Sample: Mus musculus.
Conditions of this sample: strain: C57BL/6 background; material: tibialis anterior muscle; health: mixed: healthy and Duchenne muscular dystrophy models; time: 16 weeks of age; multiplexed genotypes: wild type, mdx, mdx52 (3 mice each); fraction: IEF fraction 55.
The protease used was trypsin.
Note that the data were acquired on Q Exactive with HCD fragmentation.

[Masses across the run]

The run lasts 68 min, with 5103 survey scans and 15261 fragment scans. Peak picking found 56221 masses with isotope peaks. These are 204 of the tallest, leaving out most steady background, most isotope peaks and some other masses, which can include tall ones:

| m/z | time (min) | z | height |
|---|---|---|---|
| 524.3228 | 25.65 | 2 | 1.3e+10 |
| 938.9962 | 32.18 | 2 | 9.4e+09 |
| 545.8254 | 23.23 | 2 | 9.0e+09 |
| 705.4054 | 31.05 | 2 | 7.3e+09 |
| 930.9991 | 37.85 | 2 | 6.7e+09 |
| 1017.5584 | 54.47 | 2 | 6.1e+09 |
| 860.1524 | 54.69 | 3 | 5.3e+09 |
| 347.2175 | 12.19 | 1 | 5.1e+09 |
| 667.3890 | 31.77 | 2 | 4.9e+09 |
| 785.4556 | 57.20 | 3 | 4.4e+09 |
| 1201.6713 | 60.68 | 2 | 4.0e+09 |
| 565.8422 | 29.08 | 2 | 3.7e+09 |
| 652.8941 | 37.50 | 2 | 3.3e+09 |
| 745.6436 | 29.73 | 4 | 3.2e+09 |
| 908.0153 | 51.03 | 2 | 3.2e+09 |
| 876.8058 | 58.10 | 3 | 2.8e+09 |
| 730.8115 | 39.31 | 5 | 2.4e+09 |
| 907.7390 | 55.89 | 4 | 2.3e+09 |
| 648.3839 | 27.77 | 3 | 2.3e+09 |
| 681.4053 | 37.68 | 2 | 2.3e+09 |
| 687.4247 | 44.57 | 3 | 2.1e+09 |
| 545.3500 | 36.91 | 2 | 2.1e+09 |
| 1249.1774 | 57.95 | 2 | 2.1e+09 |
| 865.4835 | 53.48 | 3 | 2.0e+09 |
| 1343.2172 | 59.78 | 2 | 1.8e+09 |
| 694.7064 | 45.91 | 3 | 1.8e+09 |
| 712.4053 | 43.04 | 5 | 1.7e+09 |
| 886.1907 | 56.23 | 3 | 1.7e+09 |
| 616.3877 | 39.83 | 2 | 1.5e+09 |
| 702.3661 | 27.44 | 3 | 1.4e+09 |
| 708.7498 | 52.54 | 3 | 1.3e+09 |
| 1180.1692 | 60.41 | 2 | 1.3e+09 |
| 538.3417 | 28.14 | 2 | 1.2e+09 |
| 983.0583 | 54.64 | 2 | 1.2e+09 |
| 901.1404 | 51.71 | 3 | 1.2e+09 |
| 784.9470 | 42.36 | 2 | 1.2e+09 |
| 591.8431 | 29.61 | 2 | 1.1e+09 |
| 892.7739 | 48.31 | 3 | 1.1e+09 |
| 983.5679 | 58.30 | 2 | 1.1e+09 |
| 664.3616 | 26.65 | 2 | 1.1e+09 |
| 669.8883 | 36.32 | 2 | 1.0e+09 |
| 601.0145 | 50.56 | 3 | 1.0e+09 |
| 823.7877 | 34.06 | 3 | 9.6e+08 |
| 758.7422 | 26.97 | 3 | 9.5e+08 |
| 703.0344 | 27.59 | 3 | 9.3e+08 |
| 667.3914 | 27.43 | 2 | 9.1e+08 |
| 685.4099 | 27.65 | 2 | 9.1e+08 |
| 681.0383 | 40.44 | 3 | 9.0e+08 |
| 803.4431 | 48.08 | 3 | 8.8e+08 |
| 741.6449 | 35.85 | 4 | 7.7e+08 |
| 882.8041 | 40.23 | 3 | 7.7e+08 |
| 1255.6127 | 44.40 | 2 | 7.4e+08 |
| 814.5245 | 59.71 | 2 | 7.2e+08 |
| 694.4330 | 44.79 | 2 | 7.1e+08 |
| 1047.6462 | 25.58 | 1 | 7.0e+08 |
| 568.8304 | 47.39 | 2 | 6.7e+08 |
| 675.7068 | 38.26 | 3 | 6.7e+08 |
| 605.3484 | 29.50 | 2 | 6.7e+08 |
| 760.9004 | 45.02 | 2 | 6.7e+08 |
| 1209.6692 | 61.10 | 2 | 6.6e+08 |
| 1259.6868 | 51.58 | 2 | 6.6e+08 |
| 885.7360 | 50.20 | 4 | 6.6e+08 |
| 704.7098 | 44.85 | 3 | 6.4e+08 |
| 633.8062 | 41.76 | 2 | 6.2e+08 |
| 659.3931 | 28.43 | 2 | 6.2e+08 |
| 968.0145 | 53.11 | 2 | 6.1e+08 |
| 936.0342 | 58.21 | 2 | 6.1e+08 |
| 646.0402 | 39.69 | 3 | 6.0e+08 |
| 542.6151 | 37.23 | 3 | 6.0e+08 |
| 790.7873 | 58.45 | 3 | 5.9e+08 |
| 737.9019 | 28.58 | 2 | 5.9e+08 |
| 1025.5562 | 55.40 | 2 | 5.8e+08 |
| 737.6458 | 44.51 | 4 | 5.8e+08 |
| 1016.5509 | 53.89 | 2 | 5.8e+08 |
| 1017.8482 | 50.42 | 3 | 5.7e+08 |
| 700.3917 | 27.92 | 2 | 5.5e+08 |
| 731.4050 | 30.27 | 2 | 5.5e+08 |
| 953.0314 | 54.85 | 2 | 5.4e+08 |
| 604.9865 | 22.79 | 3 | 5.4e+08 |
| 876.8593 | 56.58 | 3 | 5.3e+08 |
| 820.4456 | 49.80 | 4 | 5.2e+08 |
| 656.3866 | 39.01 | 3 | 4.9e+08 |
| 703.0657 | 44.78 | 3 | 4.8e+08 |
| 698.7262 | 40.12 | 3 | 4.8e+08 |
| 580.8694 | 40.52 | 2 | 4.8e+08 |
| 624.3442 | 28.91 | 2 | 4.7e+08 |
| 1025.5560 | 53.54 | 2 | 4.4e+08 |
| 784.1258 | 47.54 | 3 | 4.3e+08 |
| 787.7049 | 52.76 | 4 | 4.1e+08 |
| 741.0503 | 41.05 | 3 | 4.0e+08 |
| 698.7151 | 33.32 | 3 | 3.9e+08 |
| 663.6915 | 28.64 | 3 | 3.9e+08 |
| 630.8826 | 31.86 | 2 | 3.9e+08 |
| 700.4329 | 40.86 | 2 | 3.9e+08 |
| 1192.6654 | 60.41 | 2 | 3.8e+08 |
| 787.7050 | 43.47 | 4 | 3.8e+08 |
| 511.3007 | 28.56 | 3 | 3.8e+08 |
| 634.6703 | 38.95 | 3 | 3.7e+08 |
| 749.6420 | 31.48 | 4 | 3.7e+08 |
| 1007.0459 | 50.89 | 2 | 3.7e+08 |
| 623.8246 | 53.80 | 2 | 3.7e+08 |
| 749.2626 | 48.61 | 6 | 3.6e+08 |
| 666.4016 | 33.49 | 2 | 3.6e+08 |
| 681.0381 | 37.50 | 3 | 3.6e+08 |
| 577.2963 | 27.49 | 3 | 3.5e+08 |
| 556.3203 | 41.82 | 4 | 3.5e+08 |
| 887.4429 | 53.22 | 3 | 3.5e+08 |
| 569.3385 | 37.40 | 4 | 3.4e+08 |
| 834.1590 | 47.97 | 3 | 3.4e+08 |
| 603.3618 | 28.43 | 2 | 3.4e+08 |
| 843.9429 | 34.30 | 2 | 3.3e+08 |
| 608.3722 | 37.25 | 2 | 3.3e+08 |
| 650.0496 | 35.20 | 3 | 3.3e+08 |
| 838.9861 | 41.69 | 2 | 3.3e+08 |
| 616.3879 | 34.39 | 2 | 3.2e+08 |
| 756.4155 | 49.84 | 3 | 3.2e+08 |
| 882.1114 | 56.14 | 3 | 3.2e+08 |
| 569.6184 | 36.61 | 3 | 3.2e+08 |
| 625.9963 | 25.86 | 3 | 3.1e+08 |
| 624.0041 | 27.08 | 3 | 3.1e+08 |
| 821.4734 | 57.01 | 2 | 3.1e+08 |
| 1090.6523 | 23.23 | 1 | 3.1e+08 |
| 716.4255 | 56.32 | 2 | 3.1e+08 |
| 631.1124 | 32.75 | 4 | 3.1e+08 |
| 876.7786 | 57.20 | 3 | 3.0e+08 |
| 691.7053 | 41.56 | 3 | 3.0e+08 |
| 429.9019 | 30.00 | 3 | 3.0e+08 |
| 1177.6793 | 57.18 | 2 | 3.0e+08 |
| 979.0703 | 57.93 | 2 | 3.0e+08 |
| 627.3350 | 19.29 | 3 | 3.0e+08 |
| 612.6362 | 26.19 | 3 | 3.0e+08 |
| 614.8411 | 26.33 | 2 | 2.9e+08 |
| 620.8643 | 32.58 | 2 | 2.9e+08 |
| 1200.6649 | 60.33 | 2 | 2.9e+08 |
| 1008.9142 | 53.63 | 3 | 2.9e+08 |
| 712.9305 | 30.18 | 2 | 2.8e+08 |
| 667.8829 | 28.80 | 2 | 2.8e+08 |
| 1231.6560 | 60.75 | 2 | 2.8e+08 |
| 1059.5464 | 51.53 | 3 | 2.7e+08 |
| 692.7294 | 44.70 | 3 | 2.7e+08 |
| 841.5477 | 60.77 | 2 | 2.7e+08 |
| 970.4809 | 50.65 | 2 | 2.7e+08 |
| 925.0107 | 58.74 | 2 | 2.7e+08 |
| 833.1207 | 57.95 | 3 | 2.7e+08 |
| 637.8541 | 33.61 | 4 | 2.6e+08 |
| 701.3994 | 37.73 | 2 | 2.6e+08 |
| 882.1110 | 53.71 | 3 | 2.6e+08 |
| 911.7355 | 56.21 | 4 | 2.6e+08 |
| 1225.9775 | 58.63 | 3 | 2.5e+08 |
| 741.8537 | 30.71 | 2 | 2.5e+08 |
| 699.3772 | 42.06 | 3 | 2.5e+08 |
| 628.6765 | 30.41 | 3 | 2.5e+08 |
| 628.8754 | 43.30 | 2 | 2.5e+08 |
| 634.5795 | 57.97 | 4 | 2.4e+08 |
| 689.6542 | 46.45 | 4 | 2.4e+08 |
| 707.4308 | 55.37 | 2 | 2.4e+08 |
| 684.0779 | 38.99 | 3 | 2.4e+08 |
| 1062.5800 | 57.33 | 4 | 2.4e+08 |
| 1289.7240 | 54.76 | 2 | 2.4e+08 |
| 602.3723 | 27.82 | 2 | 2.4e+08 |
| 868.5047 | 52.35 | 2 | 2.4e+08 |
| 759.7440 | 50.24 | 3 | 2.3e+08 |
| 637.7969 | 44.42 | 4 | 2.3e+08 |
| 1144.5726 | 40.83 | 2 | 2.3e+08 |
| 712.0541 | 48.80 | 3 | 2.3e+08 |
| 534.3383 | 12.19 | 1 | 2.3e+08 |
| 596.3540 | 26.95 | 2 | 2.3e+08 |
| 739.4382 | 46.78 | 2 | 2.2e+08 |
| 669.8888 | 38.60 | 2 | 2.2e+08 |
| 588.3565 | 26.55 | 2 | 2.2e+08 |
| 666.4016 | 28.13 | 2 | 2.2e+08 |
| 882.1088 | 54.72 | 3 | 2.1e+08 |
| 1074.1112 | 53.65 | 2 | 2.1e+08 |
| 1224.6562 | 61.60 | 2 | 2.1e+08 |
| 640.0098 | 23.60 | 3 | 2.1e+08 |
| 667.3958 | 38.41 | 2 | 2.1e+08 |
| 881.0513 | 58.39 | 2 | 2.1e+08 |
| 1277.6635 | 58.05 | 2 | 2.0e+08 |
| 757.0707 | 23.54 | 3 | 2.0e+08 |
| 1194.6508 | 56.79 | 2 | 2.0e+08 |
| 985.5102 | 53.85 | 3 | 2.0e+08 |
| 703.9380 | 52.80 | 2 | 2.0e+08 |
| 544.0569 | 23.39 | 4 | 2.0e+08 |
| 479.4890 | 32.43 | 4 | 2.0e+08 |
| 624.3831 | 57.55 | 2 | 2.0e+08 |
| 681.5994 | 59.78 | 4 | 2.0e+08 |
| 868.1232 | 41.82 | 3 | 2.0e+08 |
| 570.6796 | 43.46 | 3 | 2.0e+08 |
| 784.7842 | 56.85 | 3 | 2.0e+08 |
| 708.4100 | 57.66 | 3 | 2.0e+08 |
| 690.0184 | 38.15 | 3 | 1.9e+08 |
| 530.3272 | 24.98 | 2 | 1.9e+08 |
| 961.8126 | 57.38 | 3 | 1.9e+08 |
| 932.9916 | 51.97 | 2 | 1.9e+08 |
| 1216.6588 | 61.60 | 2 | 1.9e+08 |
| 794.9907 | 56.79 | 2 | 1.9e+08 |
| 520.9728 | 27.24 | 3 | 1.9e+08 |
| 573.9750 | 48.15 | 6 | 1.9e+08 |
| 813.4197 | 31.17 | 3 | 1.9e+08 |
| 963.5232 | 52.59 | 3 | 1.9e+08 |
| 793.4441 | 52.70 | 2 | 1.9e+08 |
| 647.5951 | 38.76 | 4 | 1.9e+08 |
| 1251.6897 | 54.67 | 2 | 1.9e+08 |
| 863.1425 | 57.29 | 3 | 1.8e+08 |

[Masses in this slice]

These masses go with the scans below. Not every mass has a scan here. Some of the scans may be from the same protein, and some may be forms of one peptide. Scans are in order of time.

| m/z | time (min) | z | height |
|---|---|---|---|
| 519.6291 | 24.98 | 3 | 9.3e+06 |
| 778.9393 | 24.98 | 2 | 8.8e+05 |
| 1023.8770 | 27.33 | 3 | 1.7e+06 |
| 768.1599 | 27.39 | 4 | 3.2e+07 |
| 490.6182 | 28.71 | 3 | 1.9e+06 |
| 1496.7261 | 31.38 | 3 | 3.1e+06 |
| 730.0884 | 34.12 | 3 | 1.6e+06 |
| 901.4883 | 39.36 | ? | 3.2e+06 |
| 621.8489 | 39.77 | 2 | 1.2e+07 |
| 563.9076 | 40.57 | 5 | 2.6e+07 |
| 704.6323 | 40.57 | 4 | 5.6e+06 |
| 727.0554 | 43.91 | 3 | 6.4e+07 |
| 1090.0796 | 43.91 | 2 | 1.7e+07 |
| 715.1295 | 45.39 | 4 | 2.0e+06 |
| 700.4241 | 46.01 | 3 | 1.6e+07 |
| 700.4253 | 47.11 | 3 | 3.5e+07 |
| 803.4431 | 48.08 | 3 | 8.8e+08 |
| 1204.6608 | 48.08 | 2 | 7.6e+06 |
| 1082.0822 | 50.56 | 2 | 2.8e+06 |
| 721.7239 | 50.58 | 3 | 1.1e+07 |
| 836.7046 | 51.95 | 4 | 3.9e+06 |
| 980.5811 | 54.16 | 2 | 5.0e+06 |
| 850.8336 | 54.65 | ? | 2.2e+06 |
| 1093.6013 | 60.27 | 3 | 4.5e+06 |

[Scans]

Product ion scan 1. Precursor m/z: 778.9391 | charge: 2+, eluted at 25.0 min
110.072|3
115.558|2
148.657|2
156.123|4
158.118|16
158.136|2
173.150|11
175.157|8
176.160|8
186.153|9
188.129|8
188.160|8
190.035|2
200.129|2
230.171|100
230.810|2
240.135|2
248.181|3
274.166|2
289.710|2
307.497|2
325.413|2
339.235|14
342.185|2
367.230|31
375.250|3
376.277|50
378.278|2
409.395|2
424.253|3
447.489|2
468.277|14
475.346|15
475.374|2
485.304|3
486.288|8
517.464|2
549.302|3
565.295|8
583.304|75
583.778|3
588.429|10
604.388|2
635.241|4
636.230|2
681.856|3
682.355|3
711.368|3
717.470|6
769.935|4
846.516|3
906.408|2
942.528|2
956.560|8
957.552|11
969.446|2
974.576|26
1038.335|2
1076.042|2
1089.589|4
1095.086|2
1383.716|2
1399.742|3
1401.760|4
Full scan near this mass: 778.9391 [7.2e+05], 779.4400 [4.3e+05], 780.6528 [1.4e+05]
Best candidate: [+229.1629]-HTDQEELVK[+229.1629] [high, 99%]
Source protein: Collagen alpha-3(VI) chain (Col6a3, E9PWQ3)
Interpreted peaks: y(1) (376.277), y(2) (475.346), y(3) (588.429), y(4) (717.470), y(5) (846.516), y(6) (974.576), y(7) (1089.589), b(1) (367.230), b(2) (468.277), b(3) (583.304), b(4) (711.368), b(6) (969.446), y(6)-H2O (956.560), y(6)-NH3 (957.552), b(3)-H2O (565.295), a(1) (339.235), prec-H2O(2+) (769.935), imm. H (110.072), tag ion (230.171)

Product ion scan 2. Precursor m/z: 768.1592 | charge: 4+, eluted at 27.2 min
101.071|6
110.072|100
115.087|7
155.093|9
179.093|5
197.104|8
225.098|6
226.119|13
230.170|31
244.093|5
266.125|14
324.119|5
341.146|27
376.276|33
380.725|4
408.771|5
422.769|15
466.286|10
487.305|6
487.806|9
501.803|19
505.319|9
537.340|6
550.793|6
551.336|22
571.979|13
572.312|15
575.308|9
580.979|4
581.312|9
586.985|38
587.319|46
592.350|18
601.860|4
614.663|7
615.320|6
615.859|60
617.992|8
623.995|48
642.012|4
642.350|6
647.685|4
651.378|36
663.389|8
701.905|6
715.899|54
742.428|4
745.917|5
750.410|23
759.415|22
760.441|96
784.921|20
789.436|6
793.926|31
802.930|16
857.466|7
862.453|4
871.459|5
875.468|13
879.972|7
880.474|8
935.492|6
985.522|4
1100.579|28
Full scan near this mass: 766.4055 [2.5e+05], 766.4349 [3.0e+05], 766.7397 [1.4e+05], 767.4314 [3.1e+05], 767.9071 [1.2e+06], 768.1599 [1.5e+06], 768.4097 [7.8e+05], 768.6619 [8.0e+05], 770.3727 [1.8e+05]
Best candidate: [+229.1629]-K[+229.1629]QESAVEAESSHQVPQDPASEK[+229.1629] picked at isotope +1 [high, 99%]
Source protein: Transforming, acidic coiled-coil containing protein 2 (Tacc2, E9Q8T1)
Interpreted peaks: y(1) (376.276), y(2) (505.319), y(3) (592.350), y(4) (663.389), y(5) (760.441), y(5)(2+) (380.725), y(6) (875.468), y(8) (1100.579), y(8)(2+) (550.793), b(3)(2+) (422.769), b(4)(2+) (466.286), b(5)(2+) (501.803), b(6)(2+) (551.336), b(7)(2+) (615.859), b(8)(2+) (651.378), b(9)(2+) (715.899), b(10)(2+) (759.415), b(11)(2+) (802.930), b(12)(2+) (871.459), b(12)(3+) (581.312), b(13)(2+) (935.492), b(13)(3+) (623.995), y(2)-H2O (487.305), y(5)-H2O (742.428), y(6)-H2O (857.466), y(7)-H2O (985.522), b(10)-H2O(2+) (750.410), b(11)-H2O(2+) (793.926), b(12)-H2O(2+) (862.453), internal-SH-CO (197.104), internal-SH (225.098), internal-PQ (226.119), internal-QD (244.093), internal-HQ (266.125), internal-PQD (341.146), imm. Q (101.071), imm. H (110.072), tag ion (230.170)

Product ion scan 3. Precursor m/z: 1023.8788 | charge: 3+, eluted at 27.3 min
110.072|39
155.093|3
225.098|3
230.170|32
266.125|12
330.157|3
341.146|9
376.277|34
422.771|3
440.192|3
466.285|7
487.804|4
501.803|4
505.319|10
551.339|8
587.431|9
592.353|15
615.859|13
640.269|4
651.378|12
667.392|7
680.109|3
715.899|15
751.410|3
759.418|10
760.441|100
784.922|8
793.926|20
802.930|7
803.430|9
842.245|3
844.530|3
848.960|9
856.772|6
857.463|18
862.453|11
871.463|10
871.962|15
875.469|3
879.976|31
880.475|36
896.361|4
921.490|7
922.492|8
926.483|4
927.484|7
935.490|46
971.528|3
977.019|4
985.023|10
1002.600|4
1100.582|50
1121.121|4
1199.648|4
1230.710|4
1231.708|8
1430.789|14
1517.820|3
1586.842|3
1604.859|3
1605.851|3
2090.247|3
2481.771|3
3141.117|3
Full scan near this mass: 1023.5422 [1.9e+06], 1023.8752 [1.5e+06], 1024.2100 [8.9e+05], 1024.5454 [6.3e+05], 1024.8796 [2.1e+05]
Best candidate: [+229.1629]-K[+229.1629]QESAVEAESSHQVPQDPASEK[+229.1629] picked at isotope +1 [high, 99%]
Source protein: Transforming, acidic coiled-coil containing protein 2 (Tacc2, E9Q8T1)
Interpreted peaks: y(1) (376.277), y(2) (505.319), y(3) (592.353), y(5) (760.441), y(6) (875.469), y(8) (1100.582), y(9) (1199.648), b(1) (587.431), b(3) (844.530), b(3)(2+) (422.771), b(4)(2+) (466.285), b(5) (1002.600), b(5)(2+) (501.803), b(6)(2+) (551.339), b(7) (1230.710), b(7)(2+) (615.859), b(8)(2+) (651.378), b(9) (1430.789), b(9)(2+) (715.899), b(10) (1517.820), b(10)(2+) (759.418), b(11) (1604.859), b(11)(2+) (802.930), b(12)(2+) (871.463), b(13)(2+) (935.490), b(14)(2+) (985.023), y(6)-H2O (857.463), b(11)-H2O (1586.842), b(11)-H2O(2+) (793.926), b(12)-H2O(2+) (862.453), b(13)-H2O(2+) (926.483), internal-SH (225.098), internal-HQ (266.125), internal-PQD (341.146), internal-SSHQ (440.192), imm. H (110.072), tag ion (230.170), b(11)(2+) M+1 (803.430), b(12)(2+) M+1 (871.962), b(7) M+1 (1231.708), b(11) M+1 (1605.851)

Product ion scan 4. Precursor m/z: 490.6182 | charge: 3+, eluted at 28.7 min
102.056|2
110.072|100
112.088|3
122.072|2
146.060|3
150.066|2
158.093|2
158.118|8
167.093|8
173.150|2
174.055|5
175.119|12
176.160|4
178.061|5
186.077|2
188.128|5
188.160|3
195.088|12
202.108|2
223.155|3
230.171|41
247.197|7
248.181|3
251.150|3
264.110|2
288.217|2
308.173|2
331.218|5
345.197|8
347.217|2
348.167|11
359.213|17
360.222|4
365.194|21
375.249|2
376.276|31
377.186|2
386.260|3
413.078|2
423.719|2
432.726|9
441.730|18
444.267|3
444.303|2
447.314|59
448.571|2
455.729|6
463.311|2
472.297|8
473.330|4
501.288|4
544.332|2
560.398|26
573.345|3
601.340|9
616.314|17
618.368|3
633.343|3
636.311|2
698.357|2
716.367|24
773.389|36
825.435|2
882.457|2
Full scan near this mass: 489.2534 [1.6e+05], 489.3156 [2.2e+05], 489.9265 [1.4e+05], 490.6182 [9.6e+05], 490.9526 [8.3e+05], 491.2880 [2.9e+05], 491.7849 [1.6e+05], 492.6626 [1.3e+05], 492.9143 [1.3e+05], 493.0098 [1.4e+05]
Best candidate: [+229.1629]-ELEDGHLAK[+229.1629] [high, 99%]
Source protein: Nuclear valosin-containing protein-like (Nvl, Q9DBY8)
Interpreted peaks: y(1) (376.276), y(2) (447.314), y(3) (560.398), b(1) (359.213), b(2) (472.297), b(3) (601.340), b(4) (716.367), b(5) (773.389), b(6)(2+) (455.729), b(4)-H2O (698.357), a(1) (331.218), a(2) (444.303), a(3) (573.345), internal-GH-CO (167.093), internal-GH (195.088), internal-HL-CO (223.155), internal-HL (251.150), internal-GHL (308.173), imm. E (102.056), imm. H (110.072), tag ion (230.171)

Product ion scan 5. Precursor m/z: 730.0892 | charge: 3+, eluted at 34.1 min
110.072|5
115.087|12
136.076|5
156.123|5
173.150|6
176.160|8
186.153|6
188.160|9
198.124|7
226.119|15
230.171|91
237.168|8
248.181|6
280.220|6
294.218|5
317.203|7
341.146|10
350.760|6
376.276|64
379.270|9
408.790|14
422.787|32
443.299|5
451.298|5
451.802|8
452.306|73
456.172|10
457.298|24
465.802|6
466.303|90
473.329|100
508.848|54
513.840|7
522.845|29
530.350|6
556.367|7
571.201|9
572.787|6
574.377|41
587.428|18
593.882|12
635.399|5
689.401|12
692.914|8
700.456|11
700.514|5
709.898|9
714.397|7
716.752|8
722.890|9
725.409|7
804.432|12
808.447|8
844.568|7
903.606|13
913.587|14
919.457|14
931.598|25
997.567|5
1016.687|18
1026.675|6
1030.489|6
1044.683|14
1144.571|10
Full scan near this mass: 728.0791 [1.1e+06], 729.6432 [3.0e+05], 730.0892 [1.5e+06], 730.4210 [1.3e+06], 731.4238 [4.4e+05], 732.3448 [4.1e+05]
Best candidate: [+229.1629]-K[+229.1629]LGSSLPQDDDTPK[+229.1629] [high, 99%]
Source protein: Transforming, acidic coiled-coil containing protein 2 (Tacc2, E9Q8T1)
Interpreted peaks: y(1) (376.276), y(2) (473.329), y(2)(2+) (237.168), y(3) (574.377), y(4) (689.401), y(5) (804.432), y(6) (919.457), y(8) (1144.571), y(8)(2+) (572.787), b(1) (587.428), b(1)(2+) (294.218), b(2) (700.514), b(2)(2+) (350.760), b(3)(2+) (379.270), b(4) (844.568), b(4)(2+) (422.787), b(5) (931.598), b(5)(2+) (466.303), b(6) (1044.683), b(6)(2+) (522.845), b(8)(2+) (635.399), b(9)(2+) (692.914), y(3)-H2O (556.367), y(7)-NH3 (1030.489), b(5)-H2O (913.587), b(5)-H2O(2+) (457.298), b(6)-H2O (1026.675), b(6)-H2O(2+) (513.840), a(5) (903.606), a(6) (1016.687), internal-PQ-CO (198.124), internal-PQ (226.119), internal-PQD (341.146), internal-PQDD (456.172), internal-PQDDD (571.201), tag ion (230.171)

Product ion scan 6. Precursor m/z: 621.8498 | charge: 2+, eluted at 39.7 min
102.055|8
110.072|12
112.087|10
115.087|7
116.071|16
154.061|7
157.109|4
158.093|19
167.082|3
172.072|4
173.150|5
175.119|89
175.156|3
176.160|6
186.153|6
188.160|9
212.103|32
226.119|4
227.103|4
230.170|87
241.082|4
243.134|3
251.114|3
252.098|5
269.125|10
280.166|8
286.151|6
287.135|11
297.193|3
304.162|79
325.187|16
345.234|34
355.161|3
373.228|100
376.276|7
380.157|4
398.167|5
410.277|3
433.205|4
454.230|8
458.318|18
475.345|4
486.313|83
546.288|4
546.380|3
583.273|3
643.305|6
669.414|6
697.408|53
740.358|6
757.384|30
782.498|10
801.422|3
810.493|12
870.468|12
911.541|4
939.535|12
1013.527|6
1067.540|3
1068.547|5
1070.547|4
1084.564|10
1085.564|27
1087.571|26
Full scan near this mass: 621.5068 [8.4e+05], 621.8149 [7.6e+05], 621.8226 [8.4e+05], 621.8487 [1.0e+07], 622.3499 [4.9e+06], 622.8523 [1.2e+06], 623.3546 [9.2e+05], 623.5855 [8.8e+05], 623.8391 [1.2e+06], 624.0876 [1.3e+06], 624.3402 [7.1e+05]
Best candidate: [+229.1629]-E[+14.0157]LPNIEER [fairly high, 90%]
Source protein: Collagen alpha-3(VI) chain (Col6a3, E9PWQ3)
Interpreted peaks: y(1) (175.119), y(2) (304.162), y(3) (433.205), y(4) (546.288), y(6) (757.384), y(7) (870.468), b(1) (373.228), b(2) (486.313), b(4) (697.408), b(5) (810.493), b(6) (939.535), y(1)-H2O (157.109), y(1)-NH3 (158.093), y(2)-H2O (286.151), y(2)-NH3 (287.135), y(5)-NH3 (643.305), y(6)-NH3 (740.358), a(1) (345.234), a(2) (458.318), a(4) (669.414), a(5) (782.498), a(6) (911.541), internal-PN (212.103), internal-IE (243.134), internal-LPN (325.187), internal-PNIE (454.230), internal-PNIEE (583.273), imm. E (102.055), imm. R-NH3 (112.087), tag ion (230.170)

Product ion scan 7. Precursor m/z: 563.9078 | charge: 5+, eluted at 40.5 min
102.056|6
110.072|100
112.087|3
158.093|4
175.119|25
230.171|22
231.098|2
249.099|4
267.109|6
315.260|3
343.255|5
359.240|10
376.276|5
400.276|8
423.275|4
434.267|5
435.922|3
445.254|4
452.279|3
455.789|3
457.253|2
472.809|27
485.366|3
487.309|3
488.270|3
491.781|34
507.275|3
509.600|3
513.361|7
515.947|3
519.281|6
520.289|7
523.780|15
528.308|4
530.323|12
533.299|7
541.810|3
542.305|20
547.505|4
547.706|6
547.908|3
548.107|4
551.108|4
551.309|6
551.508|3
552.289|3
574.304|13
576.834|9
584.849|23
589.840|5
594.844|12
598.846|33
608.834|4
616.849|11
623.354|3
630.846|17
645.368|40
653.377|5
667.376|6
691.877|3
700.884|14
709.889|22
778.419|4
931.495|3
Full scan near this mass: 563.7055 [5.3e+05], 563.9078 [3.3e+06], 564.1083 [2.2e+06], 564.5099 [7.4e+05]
Best candidate: [+229.1629]-LGLM[+15.9949]RDDTLHETEDVK[+229.1629]EAIR [high, 99%]
Source protein: Cytochrome b-c1 complex subunit 7 (Uqcrb, Q9D855)
Interpreted peaks: y(1) (175.119), y(3) (359.240), y(5)(2+) (423.275), y(6)(2+) (472.809), y(7)(2+) (530.323), y(8)(2+) (594.844), y(9)(2+) (645.368), y(10)(2+) (709.889), y(11)(2+) (778.419), y(11)(3+) (519.281), b(1) (343.255), b(2) (400.276), b(3) (513.361), b(7)(2+) (523.780), b(8)(2+) (574.304), b(9)(2+) (630.846), b(11)(3+) (509.600), y(1)-NH3 (158.093), y(10)-H2O(2+) (700.884), a(1) (315.260), a(3) (485.366), prec-CH4SO(5+) (551.108), internal-ET (231.098), internal-HE-H2O (249.099), internal-HE (267.109), internal-K[+229.1629]E (487.309), imm. E (102.056), imm. H (110.072), imm. R-NH3 (112.087), tag ion (230.171), prec-CH4SO(5+) M+1 (551.309), prec-CH4SO(5+) M+2 (551.508)

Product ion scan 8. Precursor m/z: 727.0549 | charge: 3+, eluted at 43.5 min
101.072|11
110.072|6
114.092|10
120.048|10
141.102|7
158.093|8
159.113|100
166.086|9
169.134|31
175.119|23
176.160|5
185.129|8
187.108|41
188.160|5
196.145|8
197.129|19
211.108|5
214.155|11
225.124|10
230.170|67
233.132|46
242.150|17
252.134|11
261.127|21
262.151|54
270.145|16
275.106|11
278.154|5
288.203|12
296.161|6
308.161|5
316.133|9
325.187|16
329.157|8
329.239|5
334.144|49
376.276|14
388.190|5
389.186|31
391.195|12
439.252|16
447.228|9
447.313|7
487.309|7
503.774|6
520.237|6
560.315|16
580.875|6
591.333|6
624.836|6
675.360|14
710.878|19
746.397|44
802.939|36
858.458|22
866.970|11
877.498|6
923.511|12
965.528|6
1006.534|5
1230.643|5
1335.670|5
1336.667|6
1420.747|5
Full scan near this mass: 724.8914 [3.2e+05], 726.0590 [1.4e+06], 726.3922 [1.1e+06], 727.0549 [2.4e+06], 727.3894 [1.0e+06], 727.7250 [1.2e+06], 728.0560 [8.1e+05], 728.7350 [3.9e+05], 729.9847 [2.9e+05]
Best candidate: SVM[+15.9949]LQIAATELEK[+229.1629]EESR [high, 99%]
Source protein: Troponin I, fast skeletal muscle (Tnni2, P13412)
Interpreted peaks: y(1) (175.119), y(2) (262.151), y(3) (391.195), y(4) (520.237), y(5) (877.498), y(5)(2+) (439.252), y(6) (1006.534), y(6)(2+) (503.774), y(7)(2+) (560.315), y(8)(2+) (624.836), y(9)(2+) (675.360), y(10) (1420.747), y(10)(2+) (710.878), y(11)(2+) (746.397), y(12)(2+) (802.939), y(13)(2+) (866.970), y(14)(2+) (923.511), b(2) (187.108), b(3) (334.144), b(4) (447.228), y(1)-NH3 (158.093), y(8)-H2O (1230.643), y(13)-NH3(2+) (858.458), b(3)-CH4SO (270.145), b(3)-H2O (316.133), a(2) (159.113), internal-IA (185.129), internal-LQ-CO (214.155), internal-M[+15.9949]L-CO (233.132), internal-LQ (242.150), internal-M[+15.9949]L (261.127), internal-M[+15.9949]LQ (389.186), internal-EK[+229.1629] (487.309), imm. Q (101.072), tag ion (230.170)

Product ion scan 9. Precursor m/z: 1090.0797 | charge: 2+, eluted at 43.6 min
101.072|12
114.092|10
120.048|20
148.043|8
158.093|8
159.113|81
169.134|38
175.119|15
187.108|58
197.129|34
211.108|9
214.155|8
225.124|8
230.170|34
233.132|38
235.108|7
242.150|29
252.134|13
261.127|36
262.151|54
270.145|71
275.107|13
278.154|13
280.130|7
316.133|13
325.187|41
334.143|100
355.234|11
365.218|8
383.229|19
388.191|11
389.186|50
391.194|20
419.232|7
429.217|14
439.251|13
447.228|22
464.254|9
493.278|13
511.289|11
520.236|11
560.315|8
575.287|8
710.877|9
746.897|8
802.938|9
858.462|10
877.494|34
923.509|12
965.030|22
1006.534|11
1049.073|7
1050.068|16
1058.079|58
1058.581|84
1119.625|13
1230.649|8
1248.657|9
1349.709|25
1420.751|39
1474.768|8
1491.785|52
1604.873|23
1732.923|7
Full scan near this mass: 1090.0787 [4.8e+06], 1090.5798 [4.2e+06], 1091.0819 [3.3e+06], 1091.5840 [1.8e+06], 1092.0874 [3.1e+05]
Same neutral mass as scan 8, in a different charge state and at about the same time. Recurring here: that scan's y(3), y(4), y(5), y(6), y(10), y(10)(2+), y(12)(2+) and y(14)(2+).
Best candidate: SVM[+15.9949]LQIAATELEK[+229.1629]EESR [high, 99%]
Source protein: Troponin I, fast skeletal muscle (Tnni2, P13412)
Interpreted peaks: y(1) (175.119), y(2) (262.151), y(3) (391.194), y(4) (520.236), y(5) (877.494), y(6) (1006.534), y(7) (1119.625), y(8) (1248.657), y(9) (1349.709), y(10) (1420.751), y(10)(2+) (710.877), y(11) (1491.785), y(12) (1604.873), y(12)(2+) (802.938), y(13) (1732.923), y(14)(2+) (923.509), b(2) (187.108), b(3) (334.143), b(4) (447.228), b(5) (575.287), y(1)-NH3 (158.093), y(8)-H2O (1230.649), y(11)-NH3 (1474.768), y(13)-NH3(2+) (858.462), b(3)-CH4SO (270.145), b(3)-H2O (316.133), b(4)-CH4SO (383.229), b(4)-H2O (429.217), b(5)-CH4SO (511.289), a(2) (159.113), a(4) (419.232), prec-CH4SO(2+) (1058.079), internal-LQ-CO (214.155), internal-M[+15.9949]L-CO (233.132), internal-LQ (242.150), internal-M[+15.9949]L (261.127), internal-LQI (355.234), internal-M[+15.9949]LQ (389.186), imm. Q (101.072), tag ion (230.170), prec-CH4SO(2+) M+1 (1058.581)

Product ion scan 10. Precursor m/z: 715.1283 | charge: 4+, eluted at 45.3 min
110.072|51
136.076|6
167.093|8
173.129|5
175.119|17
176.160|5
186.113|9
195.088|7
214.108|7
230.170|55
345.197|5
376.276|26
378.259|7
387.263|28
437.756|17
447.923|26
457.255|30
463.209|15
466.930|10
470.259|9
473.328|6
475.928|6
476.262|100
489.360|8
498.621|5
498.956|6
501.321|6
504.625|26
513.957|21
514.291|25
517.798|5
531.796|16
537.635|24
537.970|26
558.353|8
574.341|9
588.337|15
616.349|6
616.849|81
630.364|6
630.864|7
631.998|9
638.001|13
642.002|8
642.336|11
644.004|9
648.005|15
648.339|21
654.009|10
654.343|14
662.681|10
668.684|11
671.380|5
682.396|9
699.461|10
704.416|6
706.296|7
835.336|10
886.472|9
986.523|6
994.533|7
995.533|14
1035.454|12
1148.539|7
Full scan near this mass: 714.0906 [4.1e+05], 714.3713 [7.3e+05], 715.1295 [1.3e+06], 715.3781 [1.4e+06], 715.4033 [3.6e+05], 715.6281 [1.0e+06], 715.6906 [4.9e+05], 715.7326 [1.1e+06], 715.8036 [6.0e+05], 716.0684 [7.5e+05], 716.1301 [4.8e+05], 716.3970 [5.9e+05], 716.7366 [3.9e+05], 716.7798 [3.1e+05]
Best candidate: [+229.1629]-N[+0.9840]GK[+229.1629]DSTIGHGLAVLSLEQDC[+57.0215]QR [high, 98%]
Source protein: Transforming, acidic coiled-coil containing protein 2 (Tacc2, E9Q8T1)
Interpreted peaks: y(1) (175.119), y(3) (463.209), y(5) (706.296), y(6) (835.336), y(8) (1035.454), y(9) (1148.539), b(1) (345.197), b(4)(2+) (437.756), b(6)(2+) (531.796), b(7)(2+) (588.337), b(8)(2+) (616.849), b(9)(3+) (457.255), b(10)(3+) (476.262), b(11)(3+) (513.957), b(12)(3+) (537.635), internal-GH-CO (167.093), internal-GH (195.088), imm. H (110.072), tag ion (230.170), b(11)(3+) M+1 (514.291), b(12)(3+) M+1 (537.970)

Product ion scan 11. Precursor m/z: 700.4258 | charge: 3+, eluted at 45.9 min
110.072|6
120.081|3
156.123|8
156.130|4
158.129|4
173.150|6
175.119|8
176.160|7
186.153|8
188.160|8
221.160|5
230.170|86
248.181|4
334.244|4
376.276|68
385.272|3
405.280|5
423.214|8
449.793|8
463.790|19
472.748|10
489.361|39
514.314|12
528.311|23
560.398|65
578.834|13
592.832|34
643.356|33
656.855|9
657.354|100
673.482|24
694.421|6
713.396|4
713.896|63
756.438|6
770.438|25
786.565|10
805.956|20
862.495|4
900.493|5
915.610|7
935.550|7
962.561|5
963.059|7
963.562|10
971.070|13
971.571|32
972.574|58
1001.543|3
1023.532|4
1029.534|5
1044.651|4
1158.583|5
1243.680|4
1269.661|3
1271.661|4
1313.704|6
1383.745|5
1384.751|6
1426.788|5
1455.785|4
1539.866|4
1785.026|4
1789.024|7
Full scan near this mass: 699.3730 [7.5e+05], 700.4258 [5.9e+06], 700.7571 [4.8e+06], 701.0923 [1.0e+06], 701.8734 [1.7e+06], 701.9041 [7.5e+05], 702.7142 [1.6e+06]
Best candidate: unassigned

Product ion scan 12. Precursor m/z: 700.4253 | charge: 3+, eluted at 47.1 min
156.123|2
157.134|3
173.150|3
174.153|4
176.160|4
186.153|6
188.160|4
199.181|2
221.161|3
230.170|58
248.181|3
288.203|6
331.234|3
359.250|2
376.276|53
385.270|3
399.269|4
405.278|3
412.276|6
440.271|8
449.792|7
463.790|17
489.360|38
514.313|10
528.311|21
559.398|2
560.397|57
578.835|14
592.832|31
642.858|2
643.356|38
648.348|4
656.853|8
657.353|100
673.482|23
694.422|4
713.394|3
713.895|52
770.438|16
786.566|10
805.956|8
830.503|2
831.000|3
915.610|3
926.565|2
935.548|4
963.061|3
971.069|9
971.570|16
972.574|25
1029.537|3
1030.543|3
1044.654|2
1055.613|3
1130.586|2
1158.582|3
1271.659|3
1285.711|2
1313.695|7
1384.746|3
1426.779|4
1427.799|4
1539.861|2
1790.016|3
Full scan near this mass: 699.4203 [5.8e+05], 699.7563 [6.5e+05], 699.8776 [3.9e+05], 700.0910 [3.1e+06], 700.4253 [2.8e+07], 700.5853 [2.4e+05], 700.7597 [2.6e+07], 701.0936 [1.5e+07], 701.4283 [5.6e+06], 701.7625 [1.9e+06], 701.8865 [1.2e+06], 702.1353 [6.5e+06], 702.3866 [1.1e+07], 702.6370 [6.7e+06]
Best candidate: none found

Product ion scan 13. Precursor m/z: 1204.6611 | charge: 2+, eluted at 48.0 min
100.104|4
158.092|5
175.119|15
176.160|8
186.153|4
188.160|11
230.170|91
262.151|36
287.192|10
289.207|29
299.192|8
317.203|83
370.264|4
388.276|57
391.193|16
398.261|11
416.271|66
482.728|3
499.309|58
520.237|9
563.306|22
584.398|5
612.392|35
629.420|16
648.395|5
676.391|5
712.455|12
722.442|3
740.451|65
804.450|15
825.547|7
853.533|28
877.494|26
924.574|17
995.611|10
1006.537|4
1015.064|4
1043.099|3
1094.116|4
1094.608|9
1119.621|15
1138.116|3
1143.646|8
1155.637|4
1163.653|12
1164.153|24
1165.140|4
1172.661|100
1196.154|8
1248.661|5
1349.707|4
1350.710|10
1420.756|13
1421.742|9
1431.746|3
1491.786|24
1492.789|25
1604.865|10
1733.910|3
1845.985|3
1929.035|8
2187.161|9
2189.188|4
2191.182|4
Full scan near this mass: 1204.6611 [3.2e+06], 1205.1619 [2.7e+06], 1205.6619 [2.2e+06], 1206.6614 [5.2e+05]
Relative to scan 9, the neutral mass is about 229.16 Da heavier. Recurring here: scan 9's y(5), y(6), y(7), y(8), y(9), y(10), y(11) and y(12). Moved by the same mass: scan 9's b(2) to 416.271, b(3) to 563.306, b(4) to 676.391, b(5) to 804.450.
Best candidate: [+229.1629]-SVM[+15.9949]LQIAATELEK[+229.1629]EESR [high, 99%]
Source protein: Troponin I, fast skeletal muscle (Tnni2, P13412)
Interpreted peaks: y(1) (175.119), y(2) (262.151), y(3) (391.193), y(4) (520.237), y(5) (877.494), y(6) (1006.537), y(7) (1119.621), y(8) (1248.661), y(9) (1349.707), y(10) (1420.756), y(11) (1491.786), y(12) (1604.865), b(1) (317.203), b(2) (416.271), b(3) (563.306), b(4) (676.391), b(5) (804.450), y(1)-NH3 (158.092), b(2)-H2O (398.261), b(3)-CH4SO (499.309), b(4)-CH4SO (612.392), b(5)-CH4SO (740.451), b(6)-CH4SO (853.533), b(7)-CH4SO (924.574), b(8)-CH4SO (995.611), a(1) (289.207), a(2) (388.276), a(4) (648.395), prec-CH4SO(2+) (1172.661), prec-NH3(2+) (1196.154), tag ion (230.170), y(11) M+1 (1492.789)

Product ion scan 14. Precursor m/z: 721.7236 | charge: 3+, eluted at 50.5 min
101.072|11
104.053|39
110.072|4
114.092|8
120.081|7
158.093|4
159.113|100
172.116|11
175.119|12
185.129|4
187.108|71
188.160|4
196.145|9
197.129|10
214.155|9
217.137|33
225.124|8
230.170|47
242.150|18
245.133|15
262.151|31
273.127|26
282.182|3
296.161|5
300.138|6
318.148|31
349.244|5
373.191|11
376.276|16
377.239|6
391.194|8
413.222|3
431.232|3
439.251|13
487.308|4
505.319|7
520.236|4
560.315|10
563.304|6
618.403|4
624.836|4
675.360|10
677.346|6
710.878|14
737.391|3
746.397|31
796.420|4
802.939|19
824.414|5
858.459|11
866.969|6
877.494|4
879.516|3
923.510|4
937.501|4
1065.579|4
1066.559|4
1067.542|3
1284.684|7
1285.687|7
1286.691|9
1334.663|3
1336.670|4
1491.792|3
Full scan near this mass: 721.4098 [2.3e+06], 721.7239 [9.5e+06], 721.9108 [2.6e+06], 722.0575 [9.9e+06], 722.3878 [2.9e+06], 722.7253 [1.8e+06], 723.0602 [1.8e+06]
Against scan 8, the neutral mass is about 15.99 Da lighter. The peaks in common include scan 8's y(7)(2+), y(8)(2+), y(9)(2+), y(10)(2+), y(11)(2+), y(12)(2+), y(13)(2+) and y(14)(2+). Shifted by that mass: that scan's b(3) to 318.148, b(4) to 431.232.
Best candidate: SVMLQIAATELEK[+229.1629]EESR [high, 99%]
Source protein: Troponin I, fast skeletal muscle (Tnni2, P13412)
Interpreted peaks: y(1) (175.119), y(2) (262.151), y(3) (391.194), y(4) (520.236), y(5) (877.494), y(5)(2+) (439.251), y(7)(2+) (560.315), y(8)(2+) (624.836), y(9)(2+) (675.360), y(10)(2+) (710.878), y(11) (1491.792), y(11)(2+) (746.397), y(12)(2+) (802.939), y(13)(2+) (866.969), y(14)(2+) (923.510), b(2) (187.108), b(3) (318.148), b(4) (431.232), y(1)-NH3 (158.093), y(11)-H2O(2+) (737.391), y(13)-NH3(2+) (858.459), b(3)-H2O (300.138), b(4)-H2O (413.222), a(2) (159.113), internal-IA (185.129), internal-LQ-CO (214.155), internal-ML-CO (217.137), internal-LQ (242.150), internal-ML (245.133), internal-MLQ (373.191), internal-EK[+229.1629] (487.308), imm. Q (101.072), imm. M (104.053), tag ion (230.170)

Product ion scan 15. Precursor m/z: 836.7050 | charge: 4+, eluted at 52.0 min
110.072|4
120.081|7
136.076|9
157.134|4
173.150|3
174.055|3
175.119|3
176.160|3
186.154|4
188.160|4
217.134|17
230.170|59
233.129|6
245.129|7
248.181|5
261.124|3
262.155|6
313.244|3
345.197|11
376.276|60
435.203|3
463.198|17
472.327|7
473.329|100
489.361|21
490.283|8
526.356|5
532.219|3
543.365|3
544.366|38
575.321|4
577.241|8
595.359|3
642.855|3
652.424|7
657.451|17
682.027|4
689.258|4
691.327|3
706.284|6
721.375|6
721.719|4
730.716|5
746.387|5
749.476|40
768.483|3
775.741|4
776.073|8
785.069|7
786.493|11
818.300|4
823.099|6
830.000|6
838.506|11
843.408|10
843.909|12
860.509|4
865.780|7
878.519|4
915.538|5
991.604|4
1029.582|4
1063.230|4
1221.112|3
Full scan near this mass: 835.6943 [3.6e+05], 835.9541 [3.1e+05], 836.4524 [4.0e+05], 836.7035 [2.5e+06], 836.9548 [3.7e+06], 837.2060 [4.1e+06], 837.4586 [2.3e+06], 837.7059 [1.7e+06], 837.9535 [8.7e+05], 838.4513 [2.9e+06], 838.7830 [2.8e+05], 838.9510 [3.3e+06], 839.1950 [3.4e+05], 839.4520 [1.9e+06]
Best candidate: [+229.1629]-DQW[+31.9898]TK[+229.1629]YEEDK[+229.1629]FYLEPYLK[+229.1629] [fairly high, 85%] / anything else [very low, 15%]
Source protein: Cytochrome b-c1 complex subunit 7 (Uqcrb, Q9D855)
Interpreted peaks: y(1) (376.276), y(2) (489.361), y(3) (652.424), y(4) (749.476), y(5) (878.519), y(6) (991.604), y(9)(2+) (830.000), b(1) (345.197), b(3) (691.327), b(5)(2+) (575.321), b(7)(2+) (721.375), b(9)(2+) (843.408), b(11)(3+) (730.716), b(12)(3+) (785.069), b(14)(3+) (865.780), y(5)-H2O (860.509), y(8)-NH3(2+) (642.855), imm. F (120.081), imm. Y (136.076), tag ion (230.170), b(9)(2+) M+1 (843.909)

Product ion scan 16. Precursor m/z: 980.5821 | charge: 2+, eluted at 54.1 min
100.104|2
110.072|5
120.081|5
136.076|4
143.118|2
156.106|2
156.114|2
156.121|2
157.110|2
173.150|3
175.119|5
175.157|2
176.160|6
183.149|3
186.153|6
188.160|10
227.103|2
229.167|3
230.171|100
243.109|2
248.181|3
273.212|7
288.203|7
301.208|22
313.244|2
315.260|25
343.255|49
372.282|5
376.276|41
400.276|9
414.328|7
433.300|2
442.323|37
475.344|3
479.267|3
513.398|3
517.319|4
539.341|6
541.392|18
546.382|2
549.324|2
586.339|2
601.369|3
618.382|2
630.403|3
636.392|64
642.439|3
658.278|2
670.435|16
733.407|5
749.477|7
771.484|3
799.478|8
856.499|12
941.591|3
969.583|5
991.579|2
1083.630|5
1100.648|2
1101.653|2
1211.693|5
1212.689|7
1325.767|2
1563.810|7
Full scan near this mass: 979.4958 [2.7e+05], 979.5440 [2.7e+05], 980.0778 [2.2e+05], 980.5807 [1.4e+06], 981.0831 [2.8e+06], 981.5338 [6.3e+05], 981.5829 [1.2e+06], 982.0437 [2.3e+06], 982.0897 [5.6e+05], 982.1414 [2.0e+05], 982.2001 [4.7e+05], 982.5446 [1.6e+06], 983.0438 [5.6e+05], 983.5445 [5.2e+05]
Best candidate: [+229.1629]-LVVEEGLNQLPYK[+229.1629] [high, 99%]
Source protein: Uracil phosphoribosyltransferase homolog (Uprt, B1AVZ0)
Interpreted peaks: y(1) (376.276), y(2) (539.341), y(3) (636.392), y(4) (749.477), y(6) (991.579), b(1) (343.255), b(2) (442.323), b(3) (541.392), b(4) (670.435), b(5) (799.478), b(6) (856.499), b(7) (969.583), b(8) (1083.630), b(9) (1211.693), y(3)-H2O (618.382), a(1) (315.260), a(2) (414.328), a(3) (513.398), a(4) (642.439), a(5) (771.484), a(7) (941.591), internal-NQ (243.109), imm. Y (136.076), tag ion (230.171), b(9) M+1 (1212.689)

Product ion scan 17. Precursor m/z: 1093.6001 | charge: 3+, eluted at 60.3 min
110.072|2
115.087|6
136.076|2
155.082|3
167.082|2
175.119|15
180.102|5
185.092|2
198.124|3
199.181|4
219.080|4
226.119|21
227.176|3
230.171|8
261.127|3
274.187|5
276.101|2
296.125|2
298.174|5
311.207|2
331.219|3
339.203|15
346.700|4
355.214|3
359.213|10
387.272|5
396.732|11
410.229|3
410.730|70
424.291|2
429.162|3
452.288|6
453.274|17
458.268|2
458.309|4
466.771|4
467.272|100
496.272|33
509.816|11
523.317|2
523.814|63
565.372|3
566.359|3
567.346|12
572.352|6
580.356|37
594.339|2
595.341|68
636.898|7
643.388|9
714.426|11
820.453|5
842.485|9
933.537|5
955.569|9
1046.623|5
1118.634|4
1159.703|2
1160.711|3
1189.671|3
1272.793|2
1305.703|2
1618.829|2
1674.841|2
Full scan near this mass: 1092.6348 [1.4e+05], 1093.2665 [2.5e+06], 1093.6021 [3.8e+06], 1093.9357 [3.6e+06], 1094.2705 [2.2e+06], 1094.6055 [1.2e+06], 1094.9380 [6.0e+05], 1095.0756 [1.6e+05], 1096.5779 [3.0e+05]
Best candidate: [+229.1629]-EHVPQLLLLLM[+15.9949]AGPSEDAYLQAANALVR picked at isotope +1 [high, 98%]
Source protein: Collagen alpha-3(VI) chain (Col6a3, E9PWQ3)
Interpreted peaks: y(1) (175.119), y(2) (274.187), y(3) (387.272), y(4) (458.309), y(5) (572.352), y(6) (643.388), y(7) (714.426), y(8) (842.485), y(9) (955.569), y(10) (1118.634), y(11) (1189.671), y(16) (1674.841), b(1) (359.213), b(2) (496.272), b(3) (595.341), b(3)(2+) (298.174), b(4)(2+) (346.700), b(5) (820.453), b(5)(2+) (410.730), b(6) (933.537), b(6)(2+) (467.272), b(7) (1046.623), b(7)(2+) (523.814), b(8) (1159.703), b(8)(2+) (580.356), b(9) (1272.793), b(9)(2+) (636.898), b(6)-H2O(2+) (458.268), a(1) (331.219), a(3) (567.346), internal-GP (155.082), internal-PS-H2O (167.082), internal-PS (185.092), internal-PQ-CO (198.124), internal-LL-CO (199.181), internal-M[+15.9949]A (219.080), internal-PQ (226.119), internal-LL (227.176), internal-LM[+15.9949] (261.127), internal-M[+15.9949]AG (276.101), internal-PQL (339.203), internal-PSED (429.162), internal-PQLL (452.288), internal-PQLLL (565.372), imm. H (110.072), imm. Y (136.076), tag ion (230.171), b(8) M+1 (1160.711)

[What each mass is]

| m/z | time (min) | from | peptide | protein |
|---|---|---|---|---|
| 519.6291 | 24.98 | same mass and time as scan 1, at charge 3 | [+229.1629]-HTDQEELVK[+229.1629] | Col6a3 |
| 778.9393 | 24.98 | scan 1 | [+229.1629]-HTDQEELVK[+229.1629] | Col6a3 |
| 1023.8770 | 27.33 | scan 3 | [+229.1629]-K[+229.1629]QESAVEAESSHQVPQDPASEK[+229.1629] picked at isotope +1 | Tacc2 |
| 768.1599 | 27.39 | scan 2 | [+229.1629]-K[+229.1629]QESAVEAESSHQVPQDPASEK[+229.1629] picked at isotope +1 | Tacc2 |
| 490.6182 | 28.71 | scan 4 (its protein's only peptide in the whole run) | [+229.1629]-ELEDGHLAK[+229.1629] | Nvl (rests on one peptide) |
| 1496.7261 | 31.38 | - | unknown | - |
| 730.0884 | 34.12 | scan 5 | [+229.1629]-K[+229.1629]LGSSLPQDDDTPK[+229.1629] | Tacc2 |
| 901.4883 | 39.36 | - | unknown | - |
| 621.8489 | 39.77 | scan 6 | [+229.1629]-E[+14.0157]LPNIEER | Col6a3 |
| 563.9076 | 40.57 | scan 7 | [+229.1629]-LGLM[+15.9949]RDDTLHETEDVK[+229.1629]EAIR | Uqcrb |
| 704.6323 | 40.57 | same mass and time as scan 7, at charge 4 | [+229.1629]-LGLM[+15.9949]RDDTLHETEDVK[+229.1629]EAIR | Uqcrb |
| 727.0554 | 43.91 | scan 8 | SVM[+15.9949]LQIAATELEK[+229.1629]EESR | Tnni2 |
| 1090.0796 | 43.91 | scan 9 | SVM[+15.9949]LQIAATELEK[+229.1629]EESR | Tnni2 |
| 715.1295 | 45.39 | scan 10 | [+229.1629]-N[+0.9840]GK[+229.1629]DSTIGHGLAVLSLEQDC[+57.0215]QR | Tacc2 |
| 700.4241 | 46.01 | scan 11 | unknown | - |
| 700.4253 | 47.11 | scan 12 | unknown | - |
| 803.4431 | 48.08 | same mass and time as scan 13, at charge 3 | [+229.1629]-SVM[+15.9949]LQIAATELEK[+229.1629]EESR | Tnni2 |
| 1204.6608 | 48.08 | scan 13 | [+229.1629]-SVM[+15.9949]LQIAATELEK[+229.1629]EESR | Tnni2 |
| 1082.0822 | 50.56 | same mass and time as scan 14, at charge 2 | SVMLQIAATELEK[+229.1629]EESR | Tnni2 |
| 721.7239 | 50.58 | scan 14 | SVMLQIAATELEK[+229.1629]EESR | Tnni2 |
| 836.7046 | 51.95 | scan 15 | [+229.1629]-DQW[+31.9898]TK[+229.1629]YEEDK[+229.1629]FYLEPYLK[+229.1629] | Uqcrb |
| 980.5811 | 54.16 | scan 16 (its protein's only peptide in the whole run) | [+229.1629]-LVVEEGLNQLPYK[+229.1629] | Uprt (rests on one peptide) |
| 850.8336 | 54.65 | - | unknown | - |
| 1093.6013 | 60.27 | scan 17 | [+229.1629]-EHVPQLLLLLM[+15.9949]AGPSEDAYLQAANALVR picked at isotope +1 | Col6a3 |

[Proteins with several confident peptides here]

- Scans 1, 6 and 17: 3 peptides of Collagen alpha-3(VI) chain (Col6a3, E9PWQ3). These scans cover residues 740-767, 1369-1377 and 1598-1605 of its 3284 residues.
- Scans 2, 3, 5 and 10: 3 peptides of Transforming, acidic coiled-coil containing protein 2 (Tacc2, E9Q8T1). These scans cover residues 752-773, 1418-1439 and 2461-2474 of its 2879 residues.
- Scans 7 and 15: 2 peptides of Cytochrome b-c1 complex subunit 7 (Uqcrb, Q9D855). These scans cover residues 30-49 and 79-96 of its 111 residues.